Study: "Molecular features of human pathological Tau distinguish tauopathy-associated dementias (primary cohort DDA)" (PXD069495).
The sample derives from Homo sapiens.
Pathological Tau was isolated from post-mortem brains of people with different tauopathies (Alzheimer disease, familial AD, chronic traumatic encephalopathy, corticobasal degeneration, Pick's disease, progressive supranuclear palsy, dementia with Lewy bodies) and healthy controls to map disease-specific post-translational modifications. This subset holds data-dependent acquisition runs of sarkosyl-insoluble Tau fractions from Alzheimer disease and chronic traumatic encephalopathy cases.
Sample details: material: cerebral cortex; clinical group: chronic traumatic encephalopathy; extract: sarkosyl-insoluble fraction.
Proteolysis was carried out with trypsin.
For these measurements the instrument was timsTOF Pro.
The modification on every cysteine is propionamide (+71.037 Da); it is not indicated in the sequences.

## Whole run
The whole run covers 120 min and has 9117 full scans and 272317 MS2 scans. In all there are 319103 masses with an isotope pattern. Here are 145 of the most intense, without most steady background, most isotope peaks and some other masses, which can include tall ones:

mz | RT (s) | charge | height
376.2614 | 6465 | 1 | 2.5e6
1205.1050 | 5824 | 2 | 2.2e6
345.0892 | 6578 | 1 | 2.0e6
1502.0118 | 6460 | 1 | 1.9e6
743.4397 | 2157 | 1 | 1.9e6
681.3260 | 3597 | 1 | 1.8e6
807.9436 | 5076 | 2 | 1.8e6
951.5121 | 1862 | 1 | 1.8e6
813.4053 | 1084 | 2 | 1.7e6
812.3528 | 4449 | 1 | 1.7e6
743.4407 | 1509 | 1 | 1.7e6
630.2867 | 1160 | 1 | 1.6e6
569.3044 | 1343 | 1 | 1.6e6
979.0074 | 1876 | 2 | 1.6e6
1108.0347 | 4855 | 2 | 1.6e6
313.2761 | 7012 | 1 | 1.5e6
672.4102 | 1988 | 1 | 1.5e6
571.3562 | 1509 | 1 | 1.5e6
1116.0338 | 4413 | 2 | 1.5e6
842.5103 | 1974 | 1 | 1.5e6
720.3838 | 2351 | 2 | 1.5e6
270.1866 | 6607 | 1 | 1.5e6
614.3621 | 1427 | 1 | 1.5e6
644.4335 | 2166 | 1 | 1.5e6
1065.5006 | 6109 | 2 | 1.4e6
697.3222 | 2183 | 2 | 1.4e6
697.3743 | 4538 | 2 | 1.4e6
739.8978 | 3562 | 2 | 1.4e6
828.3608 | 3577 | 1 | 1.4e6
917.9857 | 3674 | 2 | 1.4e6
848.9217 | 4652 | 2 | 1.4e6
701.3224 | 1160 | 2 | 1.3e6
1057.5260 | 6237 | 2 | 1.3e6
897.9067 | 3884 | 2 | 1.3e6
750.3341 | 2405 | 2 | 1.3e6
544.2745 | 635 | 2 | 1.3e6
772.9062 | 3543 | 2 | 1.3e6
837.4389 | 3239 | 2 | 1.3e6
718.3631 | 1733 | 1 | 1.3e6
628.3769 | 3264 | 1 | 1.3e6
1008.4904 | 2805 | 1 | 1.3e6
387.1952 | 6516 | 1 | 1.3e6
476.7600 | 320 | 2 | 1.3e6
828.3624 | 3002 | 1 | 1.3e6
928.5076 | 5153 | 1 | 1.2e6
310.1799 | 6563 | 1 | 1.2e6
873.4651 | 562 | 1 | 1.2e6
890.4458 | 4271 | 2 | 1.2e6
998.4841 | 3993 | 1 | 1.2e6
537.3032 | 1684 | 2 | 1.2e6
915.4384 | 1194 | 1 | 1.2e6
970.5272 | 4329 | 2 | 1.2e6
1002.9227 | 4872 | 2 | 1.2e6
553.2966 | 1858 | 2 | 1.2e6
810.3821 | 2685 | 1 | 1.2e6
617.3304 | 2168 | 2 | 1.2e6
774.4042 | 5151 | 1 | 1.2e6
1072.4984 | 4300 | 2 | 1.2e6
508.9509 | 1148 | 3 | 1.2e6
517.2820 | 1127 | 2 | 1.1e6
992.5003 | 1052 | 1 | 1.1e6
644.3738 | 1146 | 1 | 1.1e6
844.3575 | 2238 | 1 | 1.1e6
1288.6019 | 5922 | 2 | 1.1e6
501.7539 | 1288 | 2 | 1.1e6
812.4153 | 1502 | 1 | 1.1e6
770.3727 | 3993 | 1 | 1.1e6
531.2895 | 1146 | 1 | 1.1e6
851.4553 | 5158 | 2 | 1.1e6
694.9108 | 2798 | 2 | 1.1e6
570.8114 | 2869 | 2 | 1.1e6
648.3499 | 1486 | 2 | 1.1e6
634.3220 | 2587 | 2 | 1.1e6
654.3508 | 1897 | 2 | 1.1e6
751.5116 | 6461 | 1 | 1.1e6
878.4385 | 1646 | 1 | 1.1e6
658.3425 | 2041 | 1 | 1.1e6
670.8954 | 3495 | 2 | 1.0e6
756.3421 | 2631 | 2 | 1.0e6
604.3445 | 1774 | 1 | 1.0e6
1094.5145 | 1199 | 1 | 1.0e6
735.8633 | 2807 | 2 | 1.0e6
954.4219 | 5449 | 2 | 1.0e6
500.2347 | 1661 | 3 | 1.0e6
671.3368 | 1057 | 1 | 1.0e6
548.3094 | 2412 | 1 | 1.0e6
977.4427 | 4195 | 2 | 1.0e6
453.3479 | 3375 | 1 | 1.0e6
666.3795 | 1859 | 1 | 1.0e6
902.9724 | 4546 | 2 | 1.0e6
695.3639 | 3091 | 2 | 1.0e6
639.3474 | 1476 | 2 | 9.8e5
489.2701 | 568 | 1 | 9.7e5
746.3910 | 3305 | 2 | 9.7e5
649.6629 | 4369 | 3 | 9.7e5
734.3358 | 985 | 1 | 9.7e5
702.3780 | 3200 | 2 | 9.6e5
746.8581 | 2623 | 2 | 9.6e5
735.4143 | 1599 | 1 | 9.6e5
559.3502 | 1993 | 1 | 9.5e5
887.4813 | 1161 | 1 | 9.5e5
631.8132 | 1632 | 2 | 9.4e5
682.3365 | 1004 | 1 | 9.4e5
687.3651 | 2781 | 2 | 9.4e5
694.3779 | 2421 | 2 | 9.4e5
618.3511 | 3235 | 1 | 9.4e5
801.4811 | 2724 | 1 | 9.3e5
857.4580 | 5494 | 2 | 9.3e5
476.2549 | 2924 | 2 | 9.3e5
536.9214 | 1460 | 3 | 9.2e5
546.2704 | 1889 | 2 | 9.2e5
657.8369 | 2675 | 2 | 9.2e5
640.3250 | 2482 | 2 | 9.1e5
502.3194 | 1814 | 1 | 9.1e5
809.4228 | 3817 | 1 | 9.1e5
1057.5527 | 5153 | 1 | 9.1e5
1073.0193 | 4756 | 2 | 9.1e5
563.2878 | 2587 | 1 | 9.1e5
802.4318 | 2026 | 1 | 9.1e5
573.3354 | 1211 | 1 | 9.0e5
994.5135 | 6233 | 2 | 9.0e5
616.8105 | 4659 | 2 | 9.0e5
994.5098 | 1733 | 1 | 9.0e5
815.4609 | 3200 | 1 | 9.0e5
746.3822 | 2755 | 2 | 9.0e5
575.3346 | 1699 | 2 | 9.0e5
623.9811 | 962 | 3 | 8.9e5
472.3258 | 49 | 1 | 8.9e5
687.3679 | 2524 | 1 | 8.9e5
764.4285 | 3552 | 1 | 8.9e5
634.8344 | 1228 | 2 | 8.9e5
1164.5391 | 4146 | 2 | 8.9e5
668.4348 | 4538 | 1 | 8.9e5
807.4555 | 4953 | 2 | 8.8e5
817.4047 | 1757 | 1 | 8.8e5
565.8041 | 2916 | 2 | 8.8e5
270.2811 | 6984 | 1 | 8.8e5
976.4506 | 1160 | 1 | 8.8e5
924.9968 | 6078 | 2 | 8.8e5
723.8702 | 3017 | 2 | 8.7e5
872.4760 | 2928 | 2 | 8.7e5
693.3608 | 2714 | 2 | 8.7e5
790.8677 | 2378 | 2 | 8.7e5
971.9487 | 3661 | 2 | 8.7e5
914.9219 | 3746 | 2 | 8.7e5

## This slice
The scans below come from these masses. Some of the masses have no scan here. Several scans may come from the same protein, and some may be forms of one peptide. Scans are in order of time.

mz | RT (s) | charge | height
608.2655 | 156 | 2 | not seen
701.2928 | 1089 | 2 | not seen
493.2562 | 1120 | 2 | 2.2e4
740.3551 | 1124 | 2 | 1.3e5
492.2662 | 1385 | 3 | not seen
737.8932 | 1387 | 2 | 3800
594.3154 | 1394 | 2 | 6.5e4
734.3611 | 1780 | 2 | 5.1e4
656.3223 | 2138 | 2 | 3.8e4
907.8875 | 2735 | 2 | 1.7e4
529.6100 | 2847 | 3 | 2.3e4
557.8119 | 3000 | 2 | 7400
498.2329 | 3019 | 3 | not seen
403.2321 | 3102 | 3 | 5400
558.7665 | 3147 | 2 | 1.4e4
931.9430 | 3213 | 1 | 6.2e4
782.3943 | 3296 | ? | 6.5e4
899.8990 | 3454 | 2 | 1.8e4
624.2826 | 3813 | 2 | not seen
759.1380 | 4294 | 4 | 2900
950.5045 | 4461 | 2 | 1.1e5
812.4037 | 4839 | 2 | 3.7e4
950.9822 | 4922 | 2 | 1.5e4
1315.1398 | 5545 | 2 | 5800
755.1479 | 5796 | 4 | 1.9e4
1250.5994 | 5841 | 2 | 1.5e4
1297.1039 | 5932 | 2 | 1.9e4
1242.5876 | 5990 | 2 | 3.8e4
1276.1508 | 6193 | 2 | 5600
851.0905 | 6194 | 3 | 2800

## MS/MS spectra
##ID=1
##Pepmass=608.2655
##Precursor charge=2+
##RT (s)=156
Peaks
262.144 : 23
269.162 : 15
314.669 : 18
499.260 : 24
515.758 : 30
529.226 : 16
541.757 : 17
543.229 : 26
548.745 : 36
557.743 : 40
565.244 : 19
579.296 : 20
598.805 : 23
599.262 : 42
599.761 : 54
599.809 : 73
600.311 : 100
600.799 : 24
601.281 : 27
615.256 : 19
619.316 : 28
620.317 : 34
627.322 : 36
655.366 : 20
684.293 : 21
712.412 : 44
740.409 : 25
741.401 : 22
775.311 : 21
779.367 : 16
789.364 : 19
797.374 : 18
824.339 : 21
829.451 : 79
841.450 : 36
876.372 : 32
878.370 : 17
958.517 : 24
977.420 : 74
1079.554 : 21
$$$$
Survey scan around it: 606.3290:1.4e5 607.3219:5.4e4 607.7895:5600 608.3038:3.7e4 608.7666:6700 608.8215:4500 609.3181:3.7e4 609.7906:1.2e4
Best match: THTTCACSHL, firm
Protein: Adhesion G protein-coupled receptor L1 (ADGRL1, O94910)
Peaks accounted for:
  977.420 y_8
  599.761 p-H2O++ M+1
  599.262 p-H2O++
  557.743 y_9++
  876.372 y_7
  601.281 y_5
  615.256 b_5
  269.162 y_2

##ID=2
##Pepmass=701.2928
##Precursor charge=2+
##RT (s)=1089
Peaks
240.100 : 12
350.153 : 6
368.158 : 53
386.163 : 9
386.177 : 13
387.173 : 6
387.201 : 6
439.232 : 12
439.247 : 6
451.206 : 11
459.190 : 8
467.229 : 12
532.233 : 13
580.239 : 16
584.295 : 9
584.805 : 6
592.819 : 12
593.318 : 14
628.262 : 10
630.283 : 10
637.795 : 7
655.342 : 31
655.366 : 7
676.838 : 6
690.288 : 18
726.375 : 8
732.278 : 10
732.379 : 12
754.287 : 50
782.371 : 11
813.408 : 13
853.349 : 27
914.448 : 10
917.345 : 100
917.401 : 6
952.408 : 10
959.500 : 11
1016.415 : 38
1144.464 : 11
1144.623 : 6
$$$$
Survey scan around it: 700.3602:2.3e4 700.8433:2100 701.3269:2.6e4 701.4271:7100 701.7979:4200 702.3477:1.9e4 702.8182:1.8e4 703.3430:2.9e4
Best match: EQQVYCEEM(+15.99)R, firm
Protein: Mitofusin-2 (MFN2, O95140)
Peaks accounted for:
  917.345 y_6
  368.158 b_3-H2O
  754.287 y_5
  1016.415 y_7
  853.349 y_6-CH4SO
  690.288 y_5-CH4SO
  580.239 y_4
  240.100 b_2-H2O
  467.229 b_4-H2O
  1144.464 y_8
  628.262 y_9-NH3++
  630.283 b_5-H2O
  386.163 b_3
  387.201 y_3-CH4SO

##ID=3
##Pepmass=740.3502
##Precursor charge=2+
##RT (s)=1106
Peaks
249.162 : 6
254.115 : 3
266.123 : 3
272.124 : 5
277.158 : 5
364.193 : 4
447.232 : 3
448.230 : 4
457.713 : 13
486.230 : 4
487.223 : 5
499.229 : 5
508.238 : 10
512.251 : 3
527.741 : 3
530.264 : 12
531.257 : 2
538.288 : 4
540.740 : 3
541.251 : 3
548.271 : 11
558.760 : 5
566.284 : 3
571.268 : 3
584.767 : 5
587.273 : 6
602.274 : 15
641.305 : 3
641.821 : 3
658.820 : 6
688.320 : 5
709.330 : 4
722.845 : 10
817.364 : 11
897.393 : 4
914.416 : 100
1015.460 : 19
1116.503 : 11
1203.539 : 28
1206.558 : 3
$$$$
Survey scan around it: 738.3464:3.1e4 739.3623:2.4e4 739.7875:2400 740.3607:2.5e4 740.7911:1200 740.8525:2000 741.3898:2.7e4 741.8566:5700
Best match: YLSTTPETTHCR, firm
Protein: Zinc finger and BTB domain-containing protein 20 (ZBTB20, Q9HC78)
Peaks accounted for:
  914.416 y_7
  1203.539 y_10
  1015.460 y_8
  602.274 y_10++
  457.713 y_7++
  817.364 y_6
  1116.503 y_9
  548.271 b_5-H2O
  508.238 y_8++
  587.273 y_4
  658.820 y_11++
  249.162 a_2
  688.320 y_5
  499.229 y_8-H2O++
  558.760 y_9++
  277.158 b_2
  897.393 y_7-NH3
  538.288 a_5
  364.193 b_3
  486.230 y_3
  566.284 b_5
  447.232 b_4-H2O

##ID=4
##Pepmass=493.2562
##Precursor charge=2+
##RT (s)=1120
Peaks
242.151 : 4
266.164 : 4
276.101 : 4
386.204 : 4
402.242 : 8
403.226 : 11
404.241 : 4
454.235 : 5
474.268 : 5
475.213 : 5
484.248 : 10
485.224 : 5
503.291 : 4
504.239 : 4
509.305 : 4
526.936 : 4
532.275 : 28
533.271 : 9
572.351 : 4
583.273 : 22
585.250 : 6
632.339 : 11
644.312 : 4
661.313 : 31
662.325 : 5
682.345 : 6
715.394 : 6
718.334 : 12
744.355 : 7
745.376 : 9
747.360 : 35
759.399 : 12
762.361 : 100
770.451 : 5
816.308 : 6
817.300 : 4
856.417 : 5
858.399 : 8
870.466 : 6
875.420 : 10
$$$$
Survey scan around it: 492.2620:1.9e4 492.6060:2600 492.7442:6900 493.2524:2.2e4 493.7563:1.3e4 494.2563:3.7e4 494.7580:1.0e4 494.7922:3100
Best match: QIT(-18.01)EEVER, fair
Protein: Mitofusin-2 (MFN2, O95140), if the peptide is right
Peaks accounted for:
  661.313 y_5
  532.275 y_4
  583.273 b_5
  403.226 y_3
  484.248 p-H2O++
  744.355 y_6
  682.345 b_6
  454.235 b_4
  386.204 y_3-NH3
  242.151 b_2

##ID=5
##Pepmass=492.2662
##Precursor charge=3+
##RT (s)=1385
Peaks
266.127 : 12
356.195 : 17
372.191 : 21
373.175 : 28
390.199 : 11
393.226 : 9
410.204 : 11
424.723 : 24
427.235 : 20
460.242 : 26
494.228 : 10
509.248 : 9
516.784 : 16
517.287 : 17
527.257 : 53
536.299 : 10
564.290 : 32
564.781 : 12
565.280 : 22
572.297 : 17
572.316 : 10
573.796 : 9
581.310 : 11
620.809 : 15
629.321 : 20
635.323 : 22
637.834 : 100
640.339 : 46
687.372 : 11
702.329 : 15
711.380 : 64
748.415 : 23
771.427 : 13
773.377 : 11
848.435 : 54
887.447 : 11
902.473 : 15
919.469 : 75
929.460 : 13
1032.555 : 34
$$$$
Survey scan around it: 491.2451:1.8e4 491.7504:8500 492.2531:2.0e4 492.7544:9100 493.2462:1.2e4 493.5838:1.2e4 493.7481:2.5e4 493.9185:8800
Best match: TVNQLAHALHQDK, firm
Protein: Mitofusin-2 (MFN2, O95140)
Peaks accounted for:
  637.834 y_11++
  919.469 y_8
  711.380 y_6
  848.435 y_7
  527.257 y_4
  640.339 y_5
  1032.555 y_9
  373.175 y_3-NH3
  460.242 y_8++
  424.723 y_7++
  372.191 y_3-H2O
  629.321 y_11-NH3++
  517.287 y_9++ M+1
  356.195 y_6++
  572.297 y_10-NH3++
  516.784 y_9++
  266.127 internal HQ
  687.372 y_12++
  390.199 y_3
  509.248 y_4-H2O
  393.226 internal LAHA

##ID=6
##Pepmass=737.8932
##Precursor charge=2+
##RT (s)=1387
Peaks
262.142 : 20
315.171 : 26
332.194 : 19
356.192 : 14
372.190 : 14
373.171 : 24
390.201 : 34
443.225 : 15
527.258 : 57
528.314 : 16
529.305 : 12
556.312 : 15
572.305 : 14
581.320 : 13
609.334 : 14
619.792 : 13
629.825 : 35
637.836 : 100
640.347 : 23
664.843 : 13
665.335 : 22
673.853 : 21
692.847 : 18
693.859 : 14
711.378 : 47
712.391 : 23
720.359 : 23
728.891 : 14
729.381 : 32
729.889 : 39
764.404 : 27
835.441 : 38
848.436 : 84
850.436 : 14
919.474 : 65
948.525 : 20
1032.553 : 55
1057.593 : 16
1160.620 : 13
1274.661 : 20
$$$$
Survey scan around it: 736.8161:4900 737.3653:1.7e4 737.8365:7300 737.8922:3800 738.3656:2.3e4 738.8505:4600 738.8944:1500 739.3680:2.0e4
Same neutral mass as scan 5, at another charge and at about the same time. The peaks in common include scan 5's y_4, y_5, y_6, y_6++, y_7, y_8, y_9 and y_11++.
Best match: TVNQLAHALHQDK, firm
Protein: Mitofusin-2 (MFN2, O95140)
Peaks accounted for:
  637.836 y_11++
  848.436 y_7
  919.474 y_8
  527.258 y_4
  1032.553 y_9
  711.378 y_6
  729.889 p-NH3++ M+1
  835.441 b_8
  390.201 y_3
  729.381 p-NH3++
  764.404 b_7
  315.171 b_3
  373.171 y_3-NH3
  640.347 y_5
  948.525 b_9
  262.142 y_2
  1274.661 y_11
  528.314 a_5
  443.225 b_4
  556.312 b_5
  372.190 y_3-H2O
  728.891 p-H2O++
  609.334 b_6-H2O
  356.192 y_6++
  572.305 y_10-NH3++
  664.843 b_12++
  1160.620 y_10

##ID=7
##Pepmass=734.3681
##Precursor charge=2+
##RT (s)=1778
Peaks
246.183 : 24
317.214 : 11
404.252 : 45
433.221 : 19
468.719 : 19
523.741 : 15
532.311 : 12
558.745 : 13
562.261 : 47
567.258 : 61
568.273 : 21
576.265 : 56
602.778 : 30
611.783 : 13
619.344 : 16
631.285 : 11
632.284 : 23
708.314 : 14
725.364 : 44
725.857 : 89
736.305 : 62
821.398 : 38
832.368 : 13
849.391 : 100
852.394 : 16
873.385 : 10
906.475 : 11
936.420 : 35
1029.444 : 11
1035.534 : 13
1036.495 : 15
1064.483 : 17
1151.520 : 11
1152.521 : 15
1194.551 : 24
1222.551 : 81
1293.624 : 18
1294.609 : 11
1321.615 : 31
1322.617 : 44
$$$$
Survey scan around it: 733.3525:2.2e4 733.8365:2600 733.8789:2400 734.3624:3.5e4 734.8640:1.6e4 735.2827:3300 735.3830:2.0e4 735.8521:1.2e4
Best match: RFEECISQSAVK, firm
Protein: Mitofusin-2 (MFN2, O95140)
Peaks accounted for:
  849.391 b_6
  725.857 p-NH3++
  1222.551 b_10
  736.305 b_5
  567.258 b_9-H2O++
  576.265 b_9++
  562.261 b_4
  404.252 y_4
  725.364 p-H2O++
  1322.617 b_11 M+1
  821.398 a_6
  936.420 b_7
  1321.615 b_11
  602.778 b_10-H2O++
  246.183 y_2
  468.719 b_7++
  433.221 b_3
  1293.624 y_11-H2O
  1064.483 b_8
  619.344 y_6
  1036.495 a_8
  523.741 b_8-H2O++
  708.314 a_5
  1035.534 y_9
  832.368 b_6-NH3
  611.783 b_10++
  532.311 y_5
  906.475 y_8
  317.214 y_3
  1294.609 y_11-NH3
  1151.520 b_9

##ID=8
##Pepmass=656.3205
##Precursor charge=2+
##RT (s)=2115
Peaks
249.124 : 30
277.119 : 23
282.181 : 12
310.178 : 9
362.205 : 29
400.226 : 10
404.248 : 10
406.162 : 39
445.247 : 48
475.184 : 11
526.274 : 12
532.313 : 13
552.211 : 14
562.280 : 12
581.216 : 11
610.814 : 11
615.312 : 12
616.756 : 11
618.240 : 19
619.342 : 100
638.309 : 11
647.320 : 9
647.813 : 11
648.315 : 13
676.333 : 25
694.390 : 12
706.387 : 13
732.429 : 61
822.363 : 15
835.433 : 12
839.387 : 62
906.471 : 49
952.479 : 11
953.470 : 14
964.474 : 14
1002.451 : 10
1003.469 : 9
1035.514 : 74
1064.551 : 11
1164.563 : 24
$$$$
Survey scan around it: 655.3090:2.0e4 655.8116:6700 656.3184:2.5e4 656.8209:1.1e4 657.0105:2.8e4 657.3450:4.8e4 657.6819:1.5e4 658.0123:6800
Compared with scan 7, the neutral mass is about 156.10 Da lighter. Recurring here: that scan's y_4, y_5, y_6, y_8 and y_9. Shifted by that mass: that scan's b_3 to 277.119 (b_2 here), b_4 to 406.162 (b_3 here).
Best match: FEECISQSAVK, firm
Protein: Mitofusin-2 (MFN2, O95140) (or a close relative)
Peaks accounted for:
  619.342 y_6
  1035.514 y_9
  732.429 y_7
  906.471 y_8
  406.162 b_3
  249.124 a_2
  1164.563 y_10
  277.119 b_2
  532.313 y_5
  648.315 p-NH3++ M+1
  647.813 p-NH3++
  404.248 y_4
  310.178 y_6++
  647.320 p-H2O++

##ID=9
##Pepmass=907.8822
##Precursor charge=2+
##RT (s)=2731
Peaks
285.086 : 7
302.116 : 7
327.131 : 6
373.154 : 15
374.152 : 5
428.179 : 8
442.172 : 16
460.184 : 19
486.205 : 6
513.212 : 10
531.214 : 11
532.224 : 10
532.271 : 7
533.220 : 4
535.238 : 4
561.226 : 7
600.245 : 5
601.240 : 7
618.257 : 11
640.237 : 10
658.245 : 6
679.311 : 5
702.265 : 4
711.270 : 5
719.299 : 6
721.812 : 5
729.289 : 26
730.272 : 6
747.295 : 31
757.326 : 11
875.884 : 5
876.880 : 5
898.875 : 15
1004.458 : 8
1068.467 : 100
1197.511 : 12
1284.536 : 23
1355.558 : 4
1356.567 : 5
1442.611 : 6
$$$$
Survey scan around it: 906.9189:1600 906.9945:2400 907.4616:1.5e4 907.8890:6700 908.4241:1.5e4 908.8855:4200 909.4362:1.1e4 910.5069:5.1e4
Best match: WDASASEPEYM(+15.99)EEVR, firm
Protein: Mitofusin-2 (MFN2, O95140)
Peaks accounted for:
  1068.467 y_8
  747.295 b_7
  729.289 b_7-H2O
  1284.536 y_10
  460.184 b_4
  442.172 b_4-H2O
  898.875 p-H2O++
  373.154 b_3
  1197.511 y_9
  531.214 b_5
  757.326 y_13++
  618.257 b_6
  513.212 b_5-H2O
  302.116 b_2
  532.271 y_4
  1442.611 y_12
  486.205 y_7++
  719.299 a_7
  679.311 y_5
  600.245 b_6-H2O
  875.884 p-CH4SO++
  1356.567 y_11 M+1
  721.812 y_12++
  1355.558 y_11

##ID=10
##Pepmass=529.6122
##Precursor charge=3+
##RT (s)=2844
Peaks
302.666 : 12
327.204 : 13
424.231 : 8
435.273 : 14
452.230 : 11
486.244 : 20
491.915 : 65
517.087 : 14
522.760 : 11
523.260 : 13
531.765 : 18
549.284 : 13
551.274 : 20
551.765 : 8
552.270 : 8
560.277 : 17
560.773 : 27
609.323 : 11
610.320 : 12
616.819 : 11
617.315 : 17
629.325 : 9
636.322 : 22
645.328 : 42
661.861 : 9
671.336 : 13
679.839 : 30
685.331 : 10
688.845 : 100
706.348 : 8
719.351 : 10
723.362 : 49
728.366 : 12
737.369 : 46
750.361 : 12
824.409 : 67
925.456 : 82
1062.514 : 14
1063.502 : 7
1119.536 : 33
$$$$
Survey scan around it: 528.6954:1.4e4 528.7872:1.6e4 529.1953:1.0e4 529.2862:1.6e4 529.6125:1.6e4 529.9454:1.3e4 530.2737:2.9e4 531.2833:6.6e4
Best match: LPSGIGHTTNCFLR, firm
Protein: Mitofusin-2 (MFN2, O95140)
Peaks accounted for:
  688.845 y_12++
  925.456 y_7
  824.409 y_6
  491.915 y_13+++
  723.362 y_5
  737.369 y_13++
  645.328 y_11++
  1119.536 y_9
  679.839 y_12-H2O++
  636.322 y_11-H2O++
  551.274 y_9-H2O++
  531.765 y_8++
  560.277 y_9++
  617.315 y_10++ M+1
  435.273 y_3
  1062.514 y_8
  549.284 internal PSGIGH
  523.260 y_8-H2O++ M+1
  728.366 y_13-H2O++
  609.323 y_4
  616.819 y_10++
  522.760 y_8-H2O++
  552.270 y_9-NH3++ M+1
  551.765 y_9-NH3++

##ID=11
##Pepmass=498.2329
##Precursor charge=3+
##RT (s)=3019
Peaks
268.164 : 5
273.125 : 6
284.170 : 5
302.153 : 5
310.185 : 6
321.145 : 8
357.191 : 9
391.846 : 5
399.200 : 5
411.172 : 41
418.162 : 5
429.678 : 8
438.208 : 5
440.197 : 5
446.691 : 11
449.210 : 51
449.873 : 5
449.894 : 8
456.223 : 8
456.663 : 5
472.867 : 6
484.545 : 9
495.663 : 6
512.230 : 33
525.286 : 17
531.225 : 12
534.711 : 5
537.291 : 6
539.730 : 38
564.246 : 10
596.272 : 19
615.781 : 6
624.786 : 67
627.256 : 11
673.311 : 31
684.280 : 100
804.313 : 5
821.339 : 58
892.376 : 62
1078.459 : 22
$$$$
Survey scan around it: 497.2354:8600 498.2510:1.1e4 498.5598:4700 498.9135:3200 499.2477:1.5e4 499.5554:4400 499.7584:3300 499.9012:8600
Best match: FPGIWAHGDYCR, firm
Protein: Acetoacetyl-CoA synthetase (AACS, Q86V21)
Peaks accounted for:
  684.280 y_5
  624.786 y_10++
  892.376 y_7
  821.339 y_6
  449.210 y_11+++
  411.172 y_6++
  539.730 y_8++
  512.230 y_3
  673.311 y_11++
  1078.459 y_8
  596.272 y_9++
  525.286 internal PGIWA
  627.256 y_4
  446.691 y_7++
  357.191 internal GIW
  615.781 y_10-H2O++
  302.153 b_3
  804.313 y_6-NH3
  268.164 internal PGI

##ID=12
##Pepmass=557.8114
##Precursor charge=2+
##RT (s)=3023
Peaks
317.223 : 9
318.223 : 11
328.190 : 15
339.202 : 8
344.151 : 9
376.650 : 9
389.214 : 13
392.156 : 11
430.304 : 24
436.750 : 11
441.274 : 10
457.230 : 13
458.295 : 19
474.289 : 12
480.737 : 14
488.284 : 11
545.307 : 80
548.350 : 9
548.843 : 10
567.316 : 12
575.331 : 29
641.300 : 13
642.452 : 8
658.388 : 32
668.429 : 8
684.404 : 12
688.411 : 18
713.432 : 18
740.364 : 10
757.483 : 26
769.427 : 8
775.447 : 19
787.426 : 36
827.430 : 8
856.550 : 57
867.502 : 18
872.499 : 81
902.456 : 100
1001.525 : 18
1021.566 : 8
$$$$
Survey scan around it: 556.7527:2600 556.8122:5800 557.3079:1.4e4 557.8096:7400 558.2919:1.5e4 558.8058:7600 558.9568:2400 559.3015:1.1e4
Best match: LVDELGVVDR, firm
Protein: Mitofusin-2 (MFN2, O95140)
Peaks accounted for:
  902.456 y_8
  545.307 y_5
  787.426 y_7
  658.388 y_6
  1001.525 y_9
  328.190 b_3
  457.230 b_4
  389.214 y_3
  488.284 y_4
  769.427 y_7-H2O

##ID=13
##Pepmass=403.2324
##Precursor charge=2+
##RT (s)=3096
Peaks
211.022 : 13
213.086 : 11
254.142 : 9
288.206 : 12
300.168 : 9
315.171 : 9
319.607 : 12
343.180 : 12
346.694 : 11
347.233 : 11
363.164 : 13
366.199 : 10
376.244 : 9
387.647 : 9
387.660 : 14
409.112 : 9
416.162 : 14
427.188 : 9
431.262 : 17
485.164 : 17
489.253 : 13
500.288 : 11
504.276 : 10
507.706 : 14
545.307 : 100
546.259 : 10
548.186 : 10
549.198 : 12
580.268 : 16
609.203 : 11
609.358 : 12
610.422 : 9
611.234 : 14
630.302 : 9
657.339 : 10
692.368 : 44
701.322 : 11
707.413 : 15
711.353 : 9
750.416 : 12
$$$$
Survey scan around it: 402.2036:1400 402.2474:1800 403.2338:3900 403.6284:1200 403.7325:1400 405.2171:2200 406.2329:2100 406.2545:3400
Best match: no reliable match

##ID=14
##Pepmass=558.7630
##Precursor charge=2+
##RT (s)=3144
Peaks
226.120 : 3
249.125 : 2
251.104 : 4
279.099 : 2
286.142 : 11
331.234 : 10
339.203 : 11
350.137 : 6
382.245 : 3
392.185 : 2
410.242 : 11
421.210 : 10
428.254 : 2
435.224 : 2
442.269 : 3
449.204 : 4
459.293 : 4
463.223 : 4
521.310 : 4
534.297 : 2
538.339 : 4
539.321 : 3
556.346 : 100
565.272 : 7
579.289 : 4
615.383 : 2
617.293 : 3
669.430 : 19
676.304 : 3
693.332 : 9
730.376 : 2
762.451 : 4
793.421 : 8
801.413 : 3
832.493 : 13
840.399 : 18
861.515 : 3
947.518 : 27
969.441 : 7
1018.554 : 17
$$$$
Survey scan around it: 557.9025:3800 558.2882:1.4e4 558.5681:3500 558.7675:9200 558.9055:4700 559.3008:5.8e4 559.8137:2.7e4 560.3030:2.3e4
Best match: FEFQNFER, good
Protein: Mitofusin-2 (MFN2, O95140)
Peaks accounted for:
  840.399 y_6
  693.332 y_5
  969.441 y_7
  565.272 y_4
  676.304 y_5-NH3
  249.125 a_2

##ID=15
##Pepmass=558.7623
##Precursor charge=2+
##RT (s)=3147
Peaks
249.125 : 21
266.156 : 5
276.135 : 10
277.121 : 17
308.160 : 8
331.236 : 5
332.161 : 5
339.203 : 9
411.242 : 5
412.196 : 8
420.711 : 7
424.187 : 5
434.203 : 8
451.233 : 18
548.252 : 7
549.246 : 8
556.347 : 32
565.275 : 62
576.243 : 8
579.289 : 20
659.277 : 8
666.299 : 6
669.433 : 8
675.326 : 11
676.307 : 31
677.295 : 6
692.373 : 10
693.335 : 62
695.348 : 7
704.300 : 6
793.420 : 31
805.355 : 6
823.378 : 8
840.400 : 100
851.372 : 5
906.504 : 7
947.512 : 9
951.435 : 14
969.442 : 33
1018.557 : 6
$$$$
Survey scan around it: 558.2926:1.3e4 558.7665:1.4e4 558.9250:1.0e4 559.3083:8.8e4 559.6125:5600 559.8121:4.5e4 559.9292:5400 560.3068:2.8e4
The same precursor as scan 14 and at about the same time. Shared peaks include that scan's y_4, y_5, y_6 and y_7.
Best match: FEFQNFER, firm
Protein: Mitofusin-2 (MFN2, O95140)
Peaks accounted for:
  840.400 y_6
  693.335 y_5
  565.275 y_4
  969.442 y_7
  676.307 y_5-NH3
  249.125 a_2
  451.233 y_3
  277.121 b_2
  951.435 y_7-H2O
  675.326 y_5-H2O
  276.135 internal FQ
  434.203 y_3-NH3
  412.196 y_6-NH3++
  823.378 y_6-NH3
  548.252 y_4-NH3
  420.711 y_6++
  666.299 b_5
  424.187 b_3

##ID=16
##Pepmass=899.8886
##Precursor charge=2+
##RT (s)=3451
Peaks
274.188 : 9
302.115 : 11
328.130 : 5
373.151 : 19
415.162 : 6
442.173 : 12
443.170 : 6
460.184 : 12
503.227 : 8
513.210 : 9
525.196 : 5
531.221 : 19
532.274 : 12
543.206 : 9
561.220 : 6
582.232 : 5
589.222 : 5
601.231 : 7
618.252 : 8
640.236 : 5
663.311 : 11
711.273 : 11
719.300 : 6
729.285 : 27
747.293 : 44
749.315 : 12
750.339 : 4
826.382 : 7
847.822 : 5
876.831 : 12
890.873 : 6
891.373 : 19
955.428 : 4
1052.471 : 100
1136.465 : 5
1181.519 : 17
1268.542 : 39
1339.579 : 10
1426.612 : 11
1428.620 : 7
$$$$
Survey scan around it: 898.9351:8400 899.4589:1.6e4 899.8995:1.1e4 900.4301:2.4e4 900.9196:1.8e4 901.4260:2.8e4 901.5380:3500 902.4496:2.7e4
Compared with scan 9, the neutral mass is about 15.99 Da lighter. Recurring here: scan 9's b_2, b_3, b_4, b_5, b_6, b_7 and y_4. Shifted by that mass: that scan's y_5 to 663.311, y_8 to 1052.471, y_9 to 1181.519, y_10 to 1268.542, y_11 to 1339.579.
Best match: WDASASEPEYMEEVR, firm
Protein: Mitofusin-2 (MFN2, O95140)
Peaks accounted for:
  1052.471 y_8
  747.293 b_7
  1268.542 y_10
  729.285 b_7-H2O
  373.151 b_3
  891.373 p-NH3++
  531.221 b_5
  1181.519 y_9
  749.315 y_13++
  460.184 b_4
  532.274 y_4
  442.173 b_4-H2O
  1426.612 y_12
  302.115 b_2
  663.311 y_5
  1339.579 y_11
  513.210 b_5-H2O
  274.188 y_2
  618.252 b_6
  503.227 a_5
  826.382 y_6
  719.300 a_7
  890.873 p-H2O++
  1136.465 b_10
  955.428 y_7

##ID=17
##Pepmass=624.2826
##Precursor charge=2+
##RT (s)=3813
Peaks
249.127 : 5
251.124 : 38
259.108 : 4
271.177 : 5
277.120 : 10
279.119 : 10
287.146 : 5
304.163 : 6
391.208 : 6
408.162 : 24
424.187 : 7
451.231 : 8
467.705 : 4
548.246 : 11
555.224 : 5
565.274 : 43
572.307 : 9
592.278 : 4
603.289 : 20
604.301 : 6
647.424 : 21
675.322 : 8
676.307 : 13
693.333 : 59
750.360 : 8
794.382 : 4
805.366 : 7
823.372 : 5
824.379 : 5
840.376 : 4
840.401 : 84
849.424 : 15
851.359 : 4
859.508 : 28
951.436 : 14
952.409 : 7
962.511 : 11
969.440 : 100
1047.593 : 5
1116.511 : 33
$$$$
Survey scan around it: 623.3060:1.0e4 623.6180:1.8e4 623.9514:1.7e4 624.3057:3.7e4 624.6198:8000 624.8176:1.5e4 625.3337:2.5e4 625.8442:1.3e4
Against scan 14, the neutral mass is about 131.04 Da heavier. The peaks in common include scan 14's y_4, y_5, y_6 and y_7.
Best match: MFEFQNFER, firm
Protein: Mitofusin-2 (MFN2, O95140)
Peaks accounted for:
  969.440 y_7
  840.401 y_6
  693.333 y_5
  565.274 y_4
  251.124 a_2
  1116.511 y_8
  408.162 b_3
  951.436 y_7-H2O
  676.307 y_5-NH3
  548.246 y_4-NH3
  277.120 internal FE
  279.119 b_2
  675.322 y_5-H2O
  451.231 y_3
  952.409 y_7-NH3
  424.187 internal FEF
  304.163 y_2
  555.224 b_4
  823.372 y_6-NH3
  259.108 internal FE-H2O

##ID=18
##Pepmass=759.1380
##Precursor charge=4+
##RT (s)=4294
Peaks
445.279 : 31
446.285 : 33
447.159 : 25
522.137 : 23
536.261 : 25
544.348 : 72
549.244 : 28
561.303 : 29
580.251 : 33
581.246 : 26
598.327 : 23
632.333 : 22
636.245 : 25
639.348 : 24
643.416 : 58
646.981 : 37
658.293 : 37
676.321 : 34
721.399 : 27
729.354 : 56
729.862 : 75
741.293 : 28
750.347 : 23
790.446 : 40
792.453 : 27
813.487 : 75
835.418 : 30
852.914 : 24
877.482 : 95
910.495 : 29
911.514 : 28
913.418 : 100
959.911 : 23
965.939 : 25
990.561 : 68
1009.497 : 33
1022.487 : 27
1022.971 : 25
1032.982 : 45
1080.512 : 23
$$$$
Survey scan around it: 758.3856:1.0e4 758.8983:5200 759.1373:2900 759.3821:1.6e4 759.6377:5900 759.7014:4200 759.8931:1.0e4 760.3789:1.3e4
Best match: IQHSITAQDHQPTPDSCIISM(+15.99)VVGQLK, good
Protein: Nuclear transport factor 2 (NUTF2, P61970)
Peaks accounted for:
  877.482 y_8
  729.862 b_13++ M+1
  813.487 y_8-CH4SO
  544.348 y_5
  990.561 y_9
  643.416 y_6
  729.354 b_13++
  790.446 y_7
  445.279 y_4
  1022.487 b_18++
  965.939 b_17++
  639.348 y_11++

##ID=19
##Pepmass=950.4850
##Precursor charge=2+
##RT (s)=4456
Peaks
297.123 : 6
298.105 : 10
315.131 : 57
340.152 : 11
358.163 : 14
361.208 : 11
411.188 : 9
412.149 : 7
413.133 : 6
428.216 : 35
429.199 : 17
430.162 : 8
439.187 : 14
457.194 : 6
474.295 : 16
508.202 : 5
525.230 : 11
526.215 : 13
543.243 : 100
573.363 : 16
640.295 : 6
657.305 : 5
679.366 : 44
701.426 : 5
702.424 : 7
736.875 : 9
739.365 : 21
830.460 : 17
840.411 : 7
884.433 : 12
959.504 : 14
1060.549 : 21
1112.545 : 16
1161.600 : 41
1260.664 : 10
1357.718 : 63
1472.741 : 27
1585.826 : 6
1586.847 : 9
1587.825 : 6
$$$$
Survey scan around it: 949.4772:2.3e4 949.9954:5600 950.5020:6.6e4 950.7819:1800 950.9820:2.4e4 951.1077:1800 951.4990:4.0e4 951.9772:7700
Best match: NAELDPVTTEEQVLDVK, firm
Protein: Mitofusin-2 (MFN2, O95140)
Peaks accounted for:
  543.243 b_5
  1357.718 y_12
  315.131 b_3
  679.366 y_12++
  1161.600 y_10
  428.216 b_4
  1472.741 y_13
  739.365 b_7
  1060.549 y_9
  429.199 internal AELD
  830.460 y_7
  474.295 y_4
  573.363 y_5
  959.504 y_8
  358.163 internal ELD
  526.215 b_5-NH3
  361.208 y_3
  340.152 internal ELD-H2O
  525.230 b_5-H2O
  1260.664 y_11
  298.105 b_3-NH3
  411.188 b_4-NH3
  736.875 y_13++
  840.411 b_8
  640.295 b_6
  297.123 b_3-H2O
  1585.826 y_14
  657.305 internal PVTTEE
  701.426 y_6

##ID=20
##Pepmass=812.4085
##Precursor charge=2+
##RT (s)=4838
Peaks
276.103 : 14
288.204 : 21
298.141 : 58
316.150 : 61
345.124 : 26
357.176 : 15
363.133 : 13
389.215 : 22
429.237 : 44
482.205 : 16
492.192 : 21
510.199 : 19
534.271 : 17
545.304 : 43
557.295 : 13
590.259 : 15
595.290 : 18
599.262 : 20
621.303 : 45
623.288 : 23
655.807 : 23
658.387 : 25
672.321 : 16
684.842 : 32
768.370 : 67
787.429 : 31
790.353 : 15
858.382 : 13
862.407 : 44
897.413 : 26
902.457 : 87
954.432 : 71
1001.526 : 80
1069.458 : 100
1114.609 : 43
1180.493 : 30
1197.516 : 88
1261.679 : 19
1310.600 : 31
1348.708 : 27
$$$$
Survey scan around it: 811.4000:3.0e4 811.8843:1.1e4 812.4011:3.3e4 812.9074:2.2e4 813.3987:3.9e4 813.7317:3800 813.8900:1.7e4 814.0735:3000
Against scan 12, this peptide measures about 509.19 Da heavier. Recurring here: scan 12's y_3, y_5, y_6, y_7, y_8 and y_9.
Best match: CTSFLVDELGVVDR, firm
Protein: Mitofusin-2 (MFN2, O95140)
Peaks accounted for:
  902.457 y_8
  1001.526 y_9
  545.304 y_5
  1114.609 y_10
  787.429 y_7
  1348.708 y_12
  345.124 b_3-H2O
  658.387 y_6
  623.288 b_5
  389.215 y_3
  492.192 b_4-H2O
  1261.679 y_11
  510.199 b_4
  595.290 a_5
  482.205 a_4
  276.103 b_2
  363.133 b_3
Likely co-fragmented peptide: DSLLQDGEFSMDLR, 2+, precursor 813.38. Ions: y_2 288.204, b_3 316.150, b_4 429.237, y_4 534.271, b_5 557.295, y_5 621.303, b_6 672.321, y_6 768.370, b_8 858.382, y_7 897.413, y_8 954.432, y_9 1069.458, y_10 1197.516, y_11 1310.600

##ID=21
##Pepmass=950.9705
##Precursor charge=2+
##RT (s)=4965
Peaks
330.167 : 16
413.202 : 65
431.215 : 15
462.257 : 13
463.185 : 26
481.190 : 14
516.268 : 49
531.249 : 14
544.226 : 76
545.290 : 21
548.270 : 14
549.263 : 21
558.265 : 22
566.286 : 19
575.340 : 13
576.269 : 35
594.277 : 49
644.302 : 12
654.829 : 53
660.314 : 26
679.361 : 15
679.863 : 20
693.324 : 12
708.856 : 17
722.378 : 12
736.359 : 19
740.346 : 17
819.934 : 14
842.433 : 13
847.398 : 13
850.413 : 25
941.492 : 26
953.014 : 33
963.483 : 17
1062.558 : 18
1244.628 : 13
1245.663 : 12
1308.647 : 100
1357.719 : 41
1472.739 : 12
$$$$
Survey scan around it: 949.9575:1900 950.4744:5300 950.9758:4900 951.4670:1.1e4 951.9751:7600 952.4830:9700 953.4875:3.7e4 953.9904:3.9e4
Compared with scan 19, the neutral mass is about 0.97 Da heavier. The peaks in common include that scan's y_12, y_12++ and y_13. Shifted by that mass: scan 19's b_5 to 544.226, b_7 to 740.346.
Best match: N(+0.98)AELDPVTTEEQVLDVK, tentative
Protein: Mitofusin-2 (MFN2, O95140), if the peptide is right
Peaks accounted for:
  544.226 b_5
  1357.719 y_12
  941.492 y_8-H2O
  679.863 y_12++ M+1
  740.346 b_7
  679.361 y_12++
  1472.739 y_13

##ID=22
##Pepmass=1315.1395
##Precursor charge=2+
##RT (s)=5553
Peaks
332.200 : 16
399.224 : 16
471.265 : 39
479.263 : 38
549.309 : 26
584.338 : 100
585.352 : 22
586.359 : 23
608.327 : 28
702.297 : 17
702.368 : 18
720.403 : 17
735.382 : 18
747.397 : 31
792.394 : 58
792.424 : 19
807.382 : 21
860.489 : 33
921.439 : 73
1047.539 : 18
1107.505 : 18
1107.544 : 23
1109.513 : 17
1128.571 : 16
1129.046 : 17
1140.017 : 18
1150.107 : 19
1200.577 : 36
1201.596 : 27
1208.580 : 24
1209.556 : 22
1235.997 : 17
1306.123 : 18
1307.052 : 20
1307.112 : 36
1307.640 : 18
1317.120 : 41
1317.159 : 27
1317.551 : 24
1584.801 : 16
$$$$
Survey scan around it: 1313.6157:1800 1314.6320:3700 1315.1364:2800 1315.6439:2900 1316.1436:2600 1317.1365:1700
Best match: TQLGAIYIDASCLTWEGQQFQGK picked at isotope +1, tentative
Protein: Nuclear transport factor 2 (NUTF2, P61970), if the peptide is right
Peaks accounted for:
  584.338 b_6
  921.439 y_8
  792.394 y_7
  471.265 b_5
  479.263 y_4
  860.489 b_8
  747.397 b_7
  1208.580 y_10
  1107.505 y_9
  1306.123 p-NH3++
  735.382 y_6
  1307.640 b_12

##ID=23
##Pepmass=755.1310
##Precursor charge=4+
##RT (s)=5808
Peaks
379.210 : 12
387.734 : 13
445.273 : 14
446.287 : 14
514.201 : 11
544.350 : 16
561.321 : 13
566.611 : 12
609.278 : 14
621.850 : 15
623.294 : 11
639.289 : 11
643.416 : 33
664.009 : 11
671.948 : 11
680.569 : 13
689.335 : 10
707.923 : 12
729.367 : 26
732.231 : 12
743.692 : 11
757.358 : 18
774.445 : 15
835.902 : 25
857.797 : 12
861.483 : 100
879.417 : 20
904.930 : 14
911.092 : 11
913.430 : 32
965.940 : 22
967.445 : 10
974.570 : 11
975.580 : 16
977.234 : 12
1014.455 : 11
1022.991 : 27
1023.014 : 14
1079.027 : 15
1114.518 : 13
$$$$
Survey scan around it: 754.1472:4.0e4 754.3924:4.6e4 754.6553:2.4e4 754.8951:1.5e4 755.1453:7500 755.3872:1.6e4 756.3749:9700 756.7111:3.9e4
Compared with scan 18, the neutral mass is about 16.03 Da lighter. Recurring here: scan 18's b_13++, b_17++, y_4, y_5 and y_6.
Best match: IQHSITAQDHQPTPDSCIISMVVGQLK, good
Protein: Nuclear transport factor 2 (NUTF2, P61970)
Peaks accounted for:
  861.483 y_8
  643.416 y_6
  729.367 b_13++
  965.940 b_17++
  544.350 y_5
  774.445 y_7
  1079.027 b_19++
  445.273 y_4
  387.734 y_7++
  561.321 b_5-H2O
  1114.518 b_10-NH3
  379.210 b_3
  974.570 y_9

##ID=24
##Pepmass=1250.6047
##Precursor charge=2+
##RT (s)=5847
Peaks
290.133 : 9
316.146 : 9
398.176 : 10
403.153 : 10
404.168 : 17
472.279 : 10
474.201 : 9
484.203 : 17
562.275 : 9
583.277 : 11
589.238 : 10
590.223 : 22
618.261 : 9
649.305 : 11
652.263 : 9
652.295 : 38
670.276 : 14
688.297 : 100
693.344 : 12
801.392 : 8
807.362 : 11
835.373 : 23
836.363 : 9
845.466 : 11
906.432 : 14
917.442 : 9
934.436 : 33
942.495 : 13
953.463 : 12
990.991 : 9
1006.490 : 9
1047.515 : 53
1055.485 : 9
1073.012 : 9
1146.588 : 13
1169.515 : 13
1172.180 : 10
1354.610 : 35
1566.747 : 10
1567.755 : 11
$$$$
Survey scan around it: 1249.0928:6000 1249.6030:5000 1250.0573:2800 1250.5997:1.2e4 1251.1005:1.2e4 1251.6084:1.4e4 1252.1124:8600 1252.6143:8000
Best match: CLDADVFVLVANSESTLM(+15.99)QTEK, good
Protein: Mitofusin-2 (MFN2, O95140)
Peaks accounted for:
  688.297 b_6
  1047.515 b_9
  652.295 y_5
  1354.610 y_12
  934.436 b_8
  835.373 b_7
  670.276 b_6-H2O
  906.432 a_8
  1146.588 b_10
  1169.515 y_10
  953.463 y_8
  1567.755 y_14 M+1
  589.238 b_5
  1566.747 y_14
  474.201 b_4

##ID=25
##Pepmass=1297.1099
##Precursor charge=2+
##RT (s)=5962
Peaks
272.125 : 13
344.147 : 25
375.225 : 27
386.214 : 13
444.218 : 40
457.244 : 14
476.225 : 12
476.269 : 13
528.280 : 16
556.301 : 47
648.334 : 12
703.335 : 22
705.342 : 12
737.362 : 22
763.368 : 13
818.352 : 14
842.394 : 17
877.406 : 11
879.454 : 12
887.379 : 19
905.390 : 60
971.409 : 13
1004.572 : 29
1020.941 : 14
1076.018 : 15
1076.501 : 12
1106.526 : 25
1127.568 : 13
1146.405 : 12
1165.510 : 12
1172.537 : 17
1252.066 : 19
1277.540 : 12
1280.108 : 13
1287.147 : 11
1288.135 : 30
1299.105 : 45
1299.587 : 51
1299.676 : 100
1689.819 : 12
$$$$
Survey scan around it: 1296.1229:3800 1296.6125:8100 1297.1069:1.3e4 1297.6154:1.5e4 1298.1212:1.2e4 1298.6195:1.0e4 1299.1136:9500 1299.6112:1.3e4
Best match: DDLVLM(+15.99)DSPGIDVTTELDSWIDK, firm
Protein: Mitofusin-2 (MFN2, O95140)
Peaks accounted for:
  905.390 b_8
  556.301 b_5
  1288.135 p-H2O++
  375.225 y_3
  344.147 b_3
  1106.526 y_9
  703.335 b_6
  887.379 b_8-H2O
  1172.537 b_11
  1076.018 y_19++
  818.352 b_7
  763.368 y_6
  648.334 y_5

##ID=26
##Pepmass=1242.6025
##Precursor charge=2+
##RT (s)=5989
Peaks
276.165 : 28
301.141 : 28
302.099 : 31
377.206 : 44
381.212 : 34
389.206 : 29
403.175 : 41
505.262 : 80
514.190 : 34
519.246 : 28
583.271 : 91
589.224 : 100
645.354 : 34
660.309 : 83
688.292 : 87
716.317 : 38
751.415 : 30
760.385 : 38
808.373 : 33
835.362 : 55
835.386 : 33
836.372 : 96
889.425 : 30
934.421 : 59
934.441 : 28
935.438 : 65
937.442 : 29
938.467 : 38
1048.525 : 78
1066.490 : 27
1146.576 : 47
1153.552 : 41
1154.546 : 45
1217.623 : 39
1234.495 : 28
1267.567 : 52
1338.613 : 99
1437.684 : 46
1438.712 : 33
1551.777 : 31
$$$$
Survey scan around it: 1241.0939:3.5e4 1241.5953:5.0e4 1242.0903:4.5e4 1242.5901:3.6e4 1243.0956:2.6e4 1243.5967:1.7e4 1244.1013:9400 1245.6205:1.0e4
Relative to scan 24, the neutral mass is about 16.00 Da lighter. Shared peaks include that scan's b_5, b_6, b_7, b_8 and b_10. Shifted by that mass: scan 24's y_12 to 1338.613.
Best match: CLDADVFVLVANSESTLMQTEK, firm
Protein: Mitofusin-2 (MFN2, O95140)
Peaks accounted for:
  589.224 b_5
  1338.613 y_12
  688.292 b_6
  505.262 y_4
  835.362 b_7
  1267.567 y_11
  1146.576 b_10
  1437.684 y_13
  1154.546 y_10 M+1
  377.206 y_3
  1153.552 y_10
  1217.623 b_11
  302.099 internal DAD
  934.441 b_8
  1066.490 y_9

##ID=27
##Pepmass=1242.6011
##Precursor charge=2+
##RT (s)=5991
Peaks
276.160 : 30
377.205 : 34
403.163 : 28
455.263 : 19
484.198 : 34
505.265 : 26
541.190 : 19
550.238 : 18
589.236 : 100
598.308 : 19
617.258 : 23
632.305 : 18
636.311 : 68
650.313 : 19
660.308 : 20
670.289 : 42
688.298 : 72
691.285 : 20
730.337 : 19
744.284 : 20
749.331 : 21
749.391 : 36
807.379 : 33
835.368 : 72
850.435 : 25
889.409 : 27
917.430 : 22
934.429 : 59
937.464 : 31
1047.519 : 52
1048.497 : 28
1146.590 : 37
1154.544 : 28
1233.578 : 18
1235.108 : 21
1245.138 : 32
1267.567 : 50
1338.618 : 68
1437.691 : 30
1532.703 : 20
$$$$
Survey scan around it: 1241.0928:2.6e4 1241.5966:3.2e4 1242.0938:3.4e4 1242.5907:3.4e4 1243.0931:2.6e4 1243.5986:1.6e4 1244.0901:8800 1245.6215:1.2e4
Same precursor as scan 26 and at about the same time. Recurring here: that scan's b_7, b_8, b_10, y_3, y_4, y_11, y_12 and y_13.
Best match: CLDADVFVLVANSESTLMQTEK, firm
Protein: Mitofusin-2 (MFN2, O95140)
Peaks accounted for:
  589.236 b_5
  688.298 b_6
  835.368 b_7
  636.311 y_5
  1338.618 y_12
  934.429 b_8
  1047.519 b_9
  1267.567 y_11
  670.289 b_6-H2O
  1146.590 b_10
  749.391 y_6
  377.205 y_3
  937.464 y_8
  276.160 y_2
  1437.691 y_13
  403.163 b_3
  1048.497 y_9-H2O
  505.265 y_4
  850.435 y_7
  1233.578 p-H2O++

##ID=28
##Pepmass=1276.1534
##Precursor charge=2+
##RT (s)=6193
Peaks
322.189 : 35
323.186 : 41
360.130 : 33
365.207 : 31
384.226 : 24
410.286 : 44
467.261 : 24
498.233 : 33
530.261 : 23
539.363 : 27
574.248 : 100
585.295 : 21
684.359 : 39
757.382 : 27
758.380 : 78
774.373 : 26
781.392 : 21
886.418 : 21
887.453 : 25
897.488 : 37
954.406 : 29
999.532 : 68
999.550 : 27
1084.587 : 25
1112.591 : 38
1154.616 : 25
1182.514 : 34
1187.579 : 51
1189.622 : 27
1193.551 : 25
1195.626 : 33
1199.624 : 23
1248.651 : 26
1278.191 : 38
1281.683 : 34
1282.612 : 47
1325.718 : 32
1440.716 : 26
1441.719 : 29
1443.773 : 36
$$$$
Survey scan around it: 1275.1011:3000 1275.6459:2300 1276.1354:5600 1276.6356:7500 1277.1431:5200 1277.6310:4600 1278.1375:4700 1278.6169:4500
Best match: IEMAELAQILPTEENFLLCFR, good
Protein: Calretinin (CALB2, P22676)
Peaks accounted for:
  574.248 b_5
  758.380 b_7
  999.532 b_9
  1112.591 b_10
  322.189 y_2
  886.418 b_8

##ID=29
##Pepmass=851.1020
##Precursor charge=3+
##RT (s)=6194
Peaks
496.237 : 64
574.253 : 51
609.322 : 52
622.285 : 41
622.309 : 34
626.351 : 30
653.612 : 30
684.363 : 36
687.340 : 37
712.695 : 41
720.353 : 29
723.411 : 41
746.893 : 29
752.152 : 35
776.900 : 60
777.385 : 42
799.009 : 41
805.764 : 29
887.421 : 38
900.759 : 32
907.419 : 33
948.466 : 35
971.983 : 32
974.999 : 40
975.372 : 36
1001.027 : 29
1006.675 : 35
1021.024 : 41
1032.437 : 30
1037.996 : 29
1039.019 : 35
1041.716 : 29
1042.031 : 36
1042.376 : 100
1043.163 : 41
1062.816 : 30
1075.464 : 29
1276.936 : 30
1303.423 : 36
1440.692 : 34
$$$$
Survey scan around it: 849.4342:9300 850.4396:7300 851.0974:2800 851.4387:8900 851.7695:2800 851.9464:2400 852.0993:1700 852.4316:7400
Best match: IEMAELAQILPTEENFLLCFR, good
Protein: Calretinin (CALB2, P22676)
Peaks accounted for:
  496.237 y_3
  776.900 y_12++
  609.322 y_4
  574.253 b_5
  687.340 b_6
  720.353 y_11++

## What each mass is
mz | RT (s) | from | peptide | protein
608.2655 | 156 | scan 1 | THTTCACSHL | ADGRL1
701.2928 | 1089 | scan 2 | EQQVYCEEM(+15.99)R | MFN2
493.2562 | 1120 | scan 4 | QIT(-18.01)EEVER (uncertain) | MFN2, if the peptide is right
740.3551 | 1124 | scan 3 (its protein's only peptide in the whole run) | YLSTTPETTHCR | ZBTB20 (rests on one peptide)
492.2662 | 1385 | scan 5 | TVNQLAHALHQDK | MFN2
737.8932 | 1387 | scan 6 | TVNQLAHALHQDK | MFN2
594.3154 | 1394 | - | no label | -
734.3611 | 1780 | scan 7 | RFEECISQSAVK | MFN2
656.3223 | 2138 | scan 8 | FEECISQSAVK | MFN2 (or a close relative)
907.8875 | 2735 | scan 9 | WDASASEPEYM(+15.99)EEVR | MFN2
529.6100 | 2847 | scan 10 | LPSGIGHTTNCFLR | MFN2
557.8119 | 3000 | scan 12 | LVDELGVVDR | MFN2
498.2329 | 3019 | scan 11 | FPGIWAHGDYCR | AACS
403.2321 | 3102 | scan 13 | no label | -
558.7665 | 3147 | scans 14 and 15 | FEFQNFER | MFN2
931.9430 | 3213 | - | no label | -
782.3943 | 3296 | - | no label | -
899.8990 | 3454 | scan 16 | WDASASEPEYMEEVR | MFN2
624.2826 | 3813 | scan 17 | MFEFQNFER | MFN2
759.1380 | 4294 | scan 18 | IQHSITAQDHQPTPDSCIISM(+15.99)VVGQLK | NUTF2
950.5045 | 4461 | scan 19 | NAELDPVTTEEQVLDVK | MFN2
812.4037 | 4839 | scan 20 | CTSFLVDELGVVDR | MFN2
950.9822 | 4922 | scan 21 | N(+0.98)AELDPVTTEEQVLDVK (uncertain) | MFN2, if the peptide is right
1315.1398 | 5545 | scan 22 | TQLGAIYIDASCLTWEGQQFQGK picked at isotope +1 (uncertain) | NUTF2, if the peptide is right
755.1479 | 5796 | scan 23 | IQHSITAQDHQPTPDSCIISMVVGQLK | NUTF2
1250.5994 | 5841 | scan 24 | CLDADVFVLVANSESTLM(+15.99)QTEK | MFN2
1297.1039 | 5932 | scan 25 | DDLVLM(+15.99)DSPGIDVTTELDSWIDK | MFN2
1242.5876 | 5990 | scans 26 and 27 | CLDADVFVLVANSESTLMQTEK | MFN2
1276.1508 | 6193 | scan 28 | IEMAELAQILPTEENFLLCFR | CALB2
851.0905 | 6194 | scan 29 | IEMAELAQILPTEENFLLCFR | CALB2

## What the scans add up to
- Scans 2, 5, 6, 7, 8, 9, 10, 12, 14, 15, 16, 17, 19, 20, 24, 25, 26 and 27: 13 peptides of Mitofusin-2 (MFN2, O95140). These scans cover residues 63-79, 122-135, 159-171, 193-215, 217-238, 260-274, 281-294, 335-355 and 385-394 of its 757 residues. 1 of the peptides could also come from a close relative. Scans 4 and 21 may belong here too.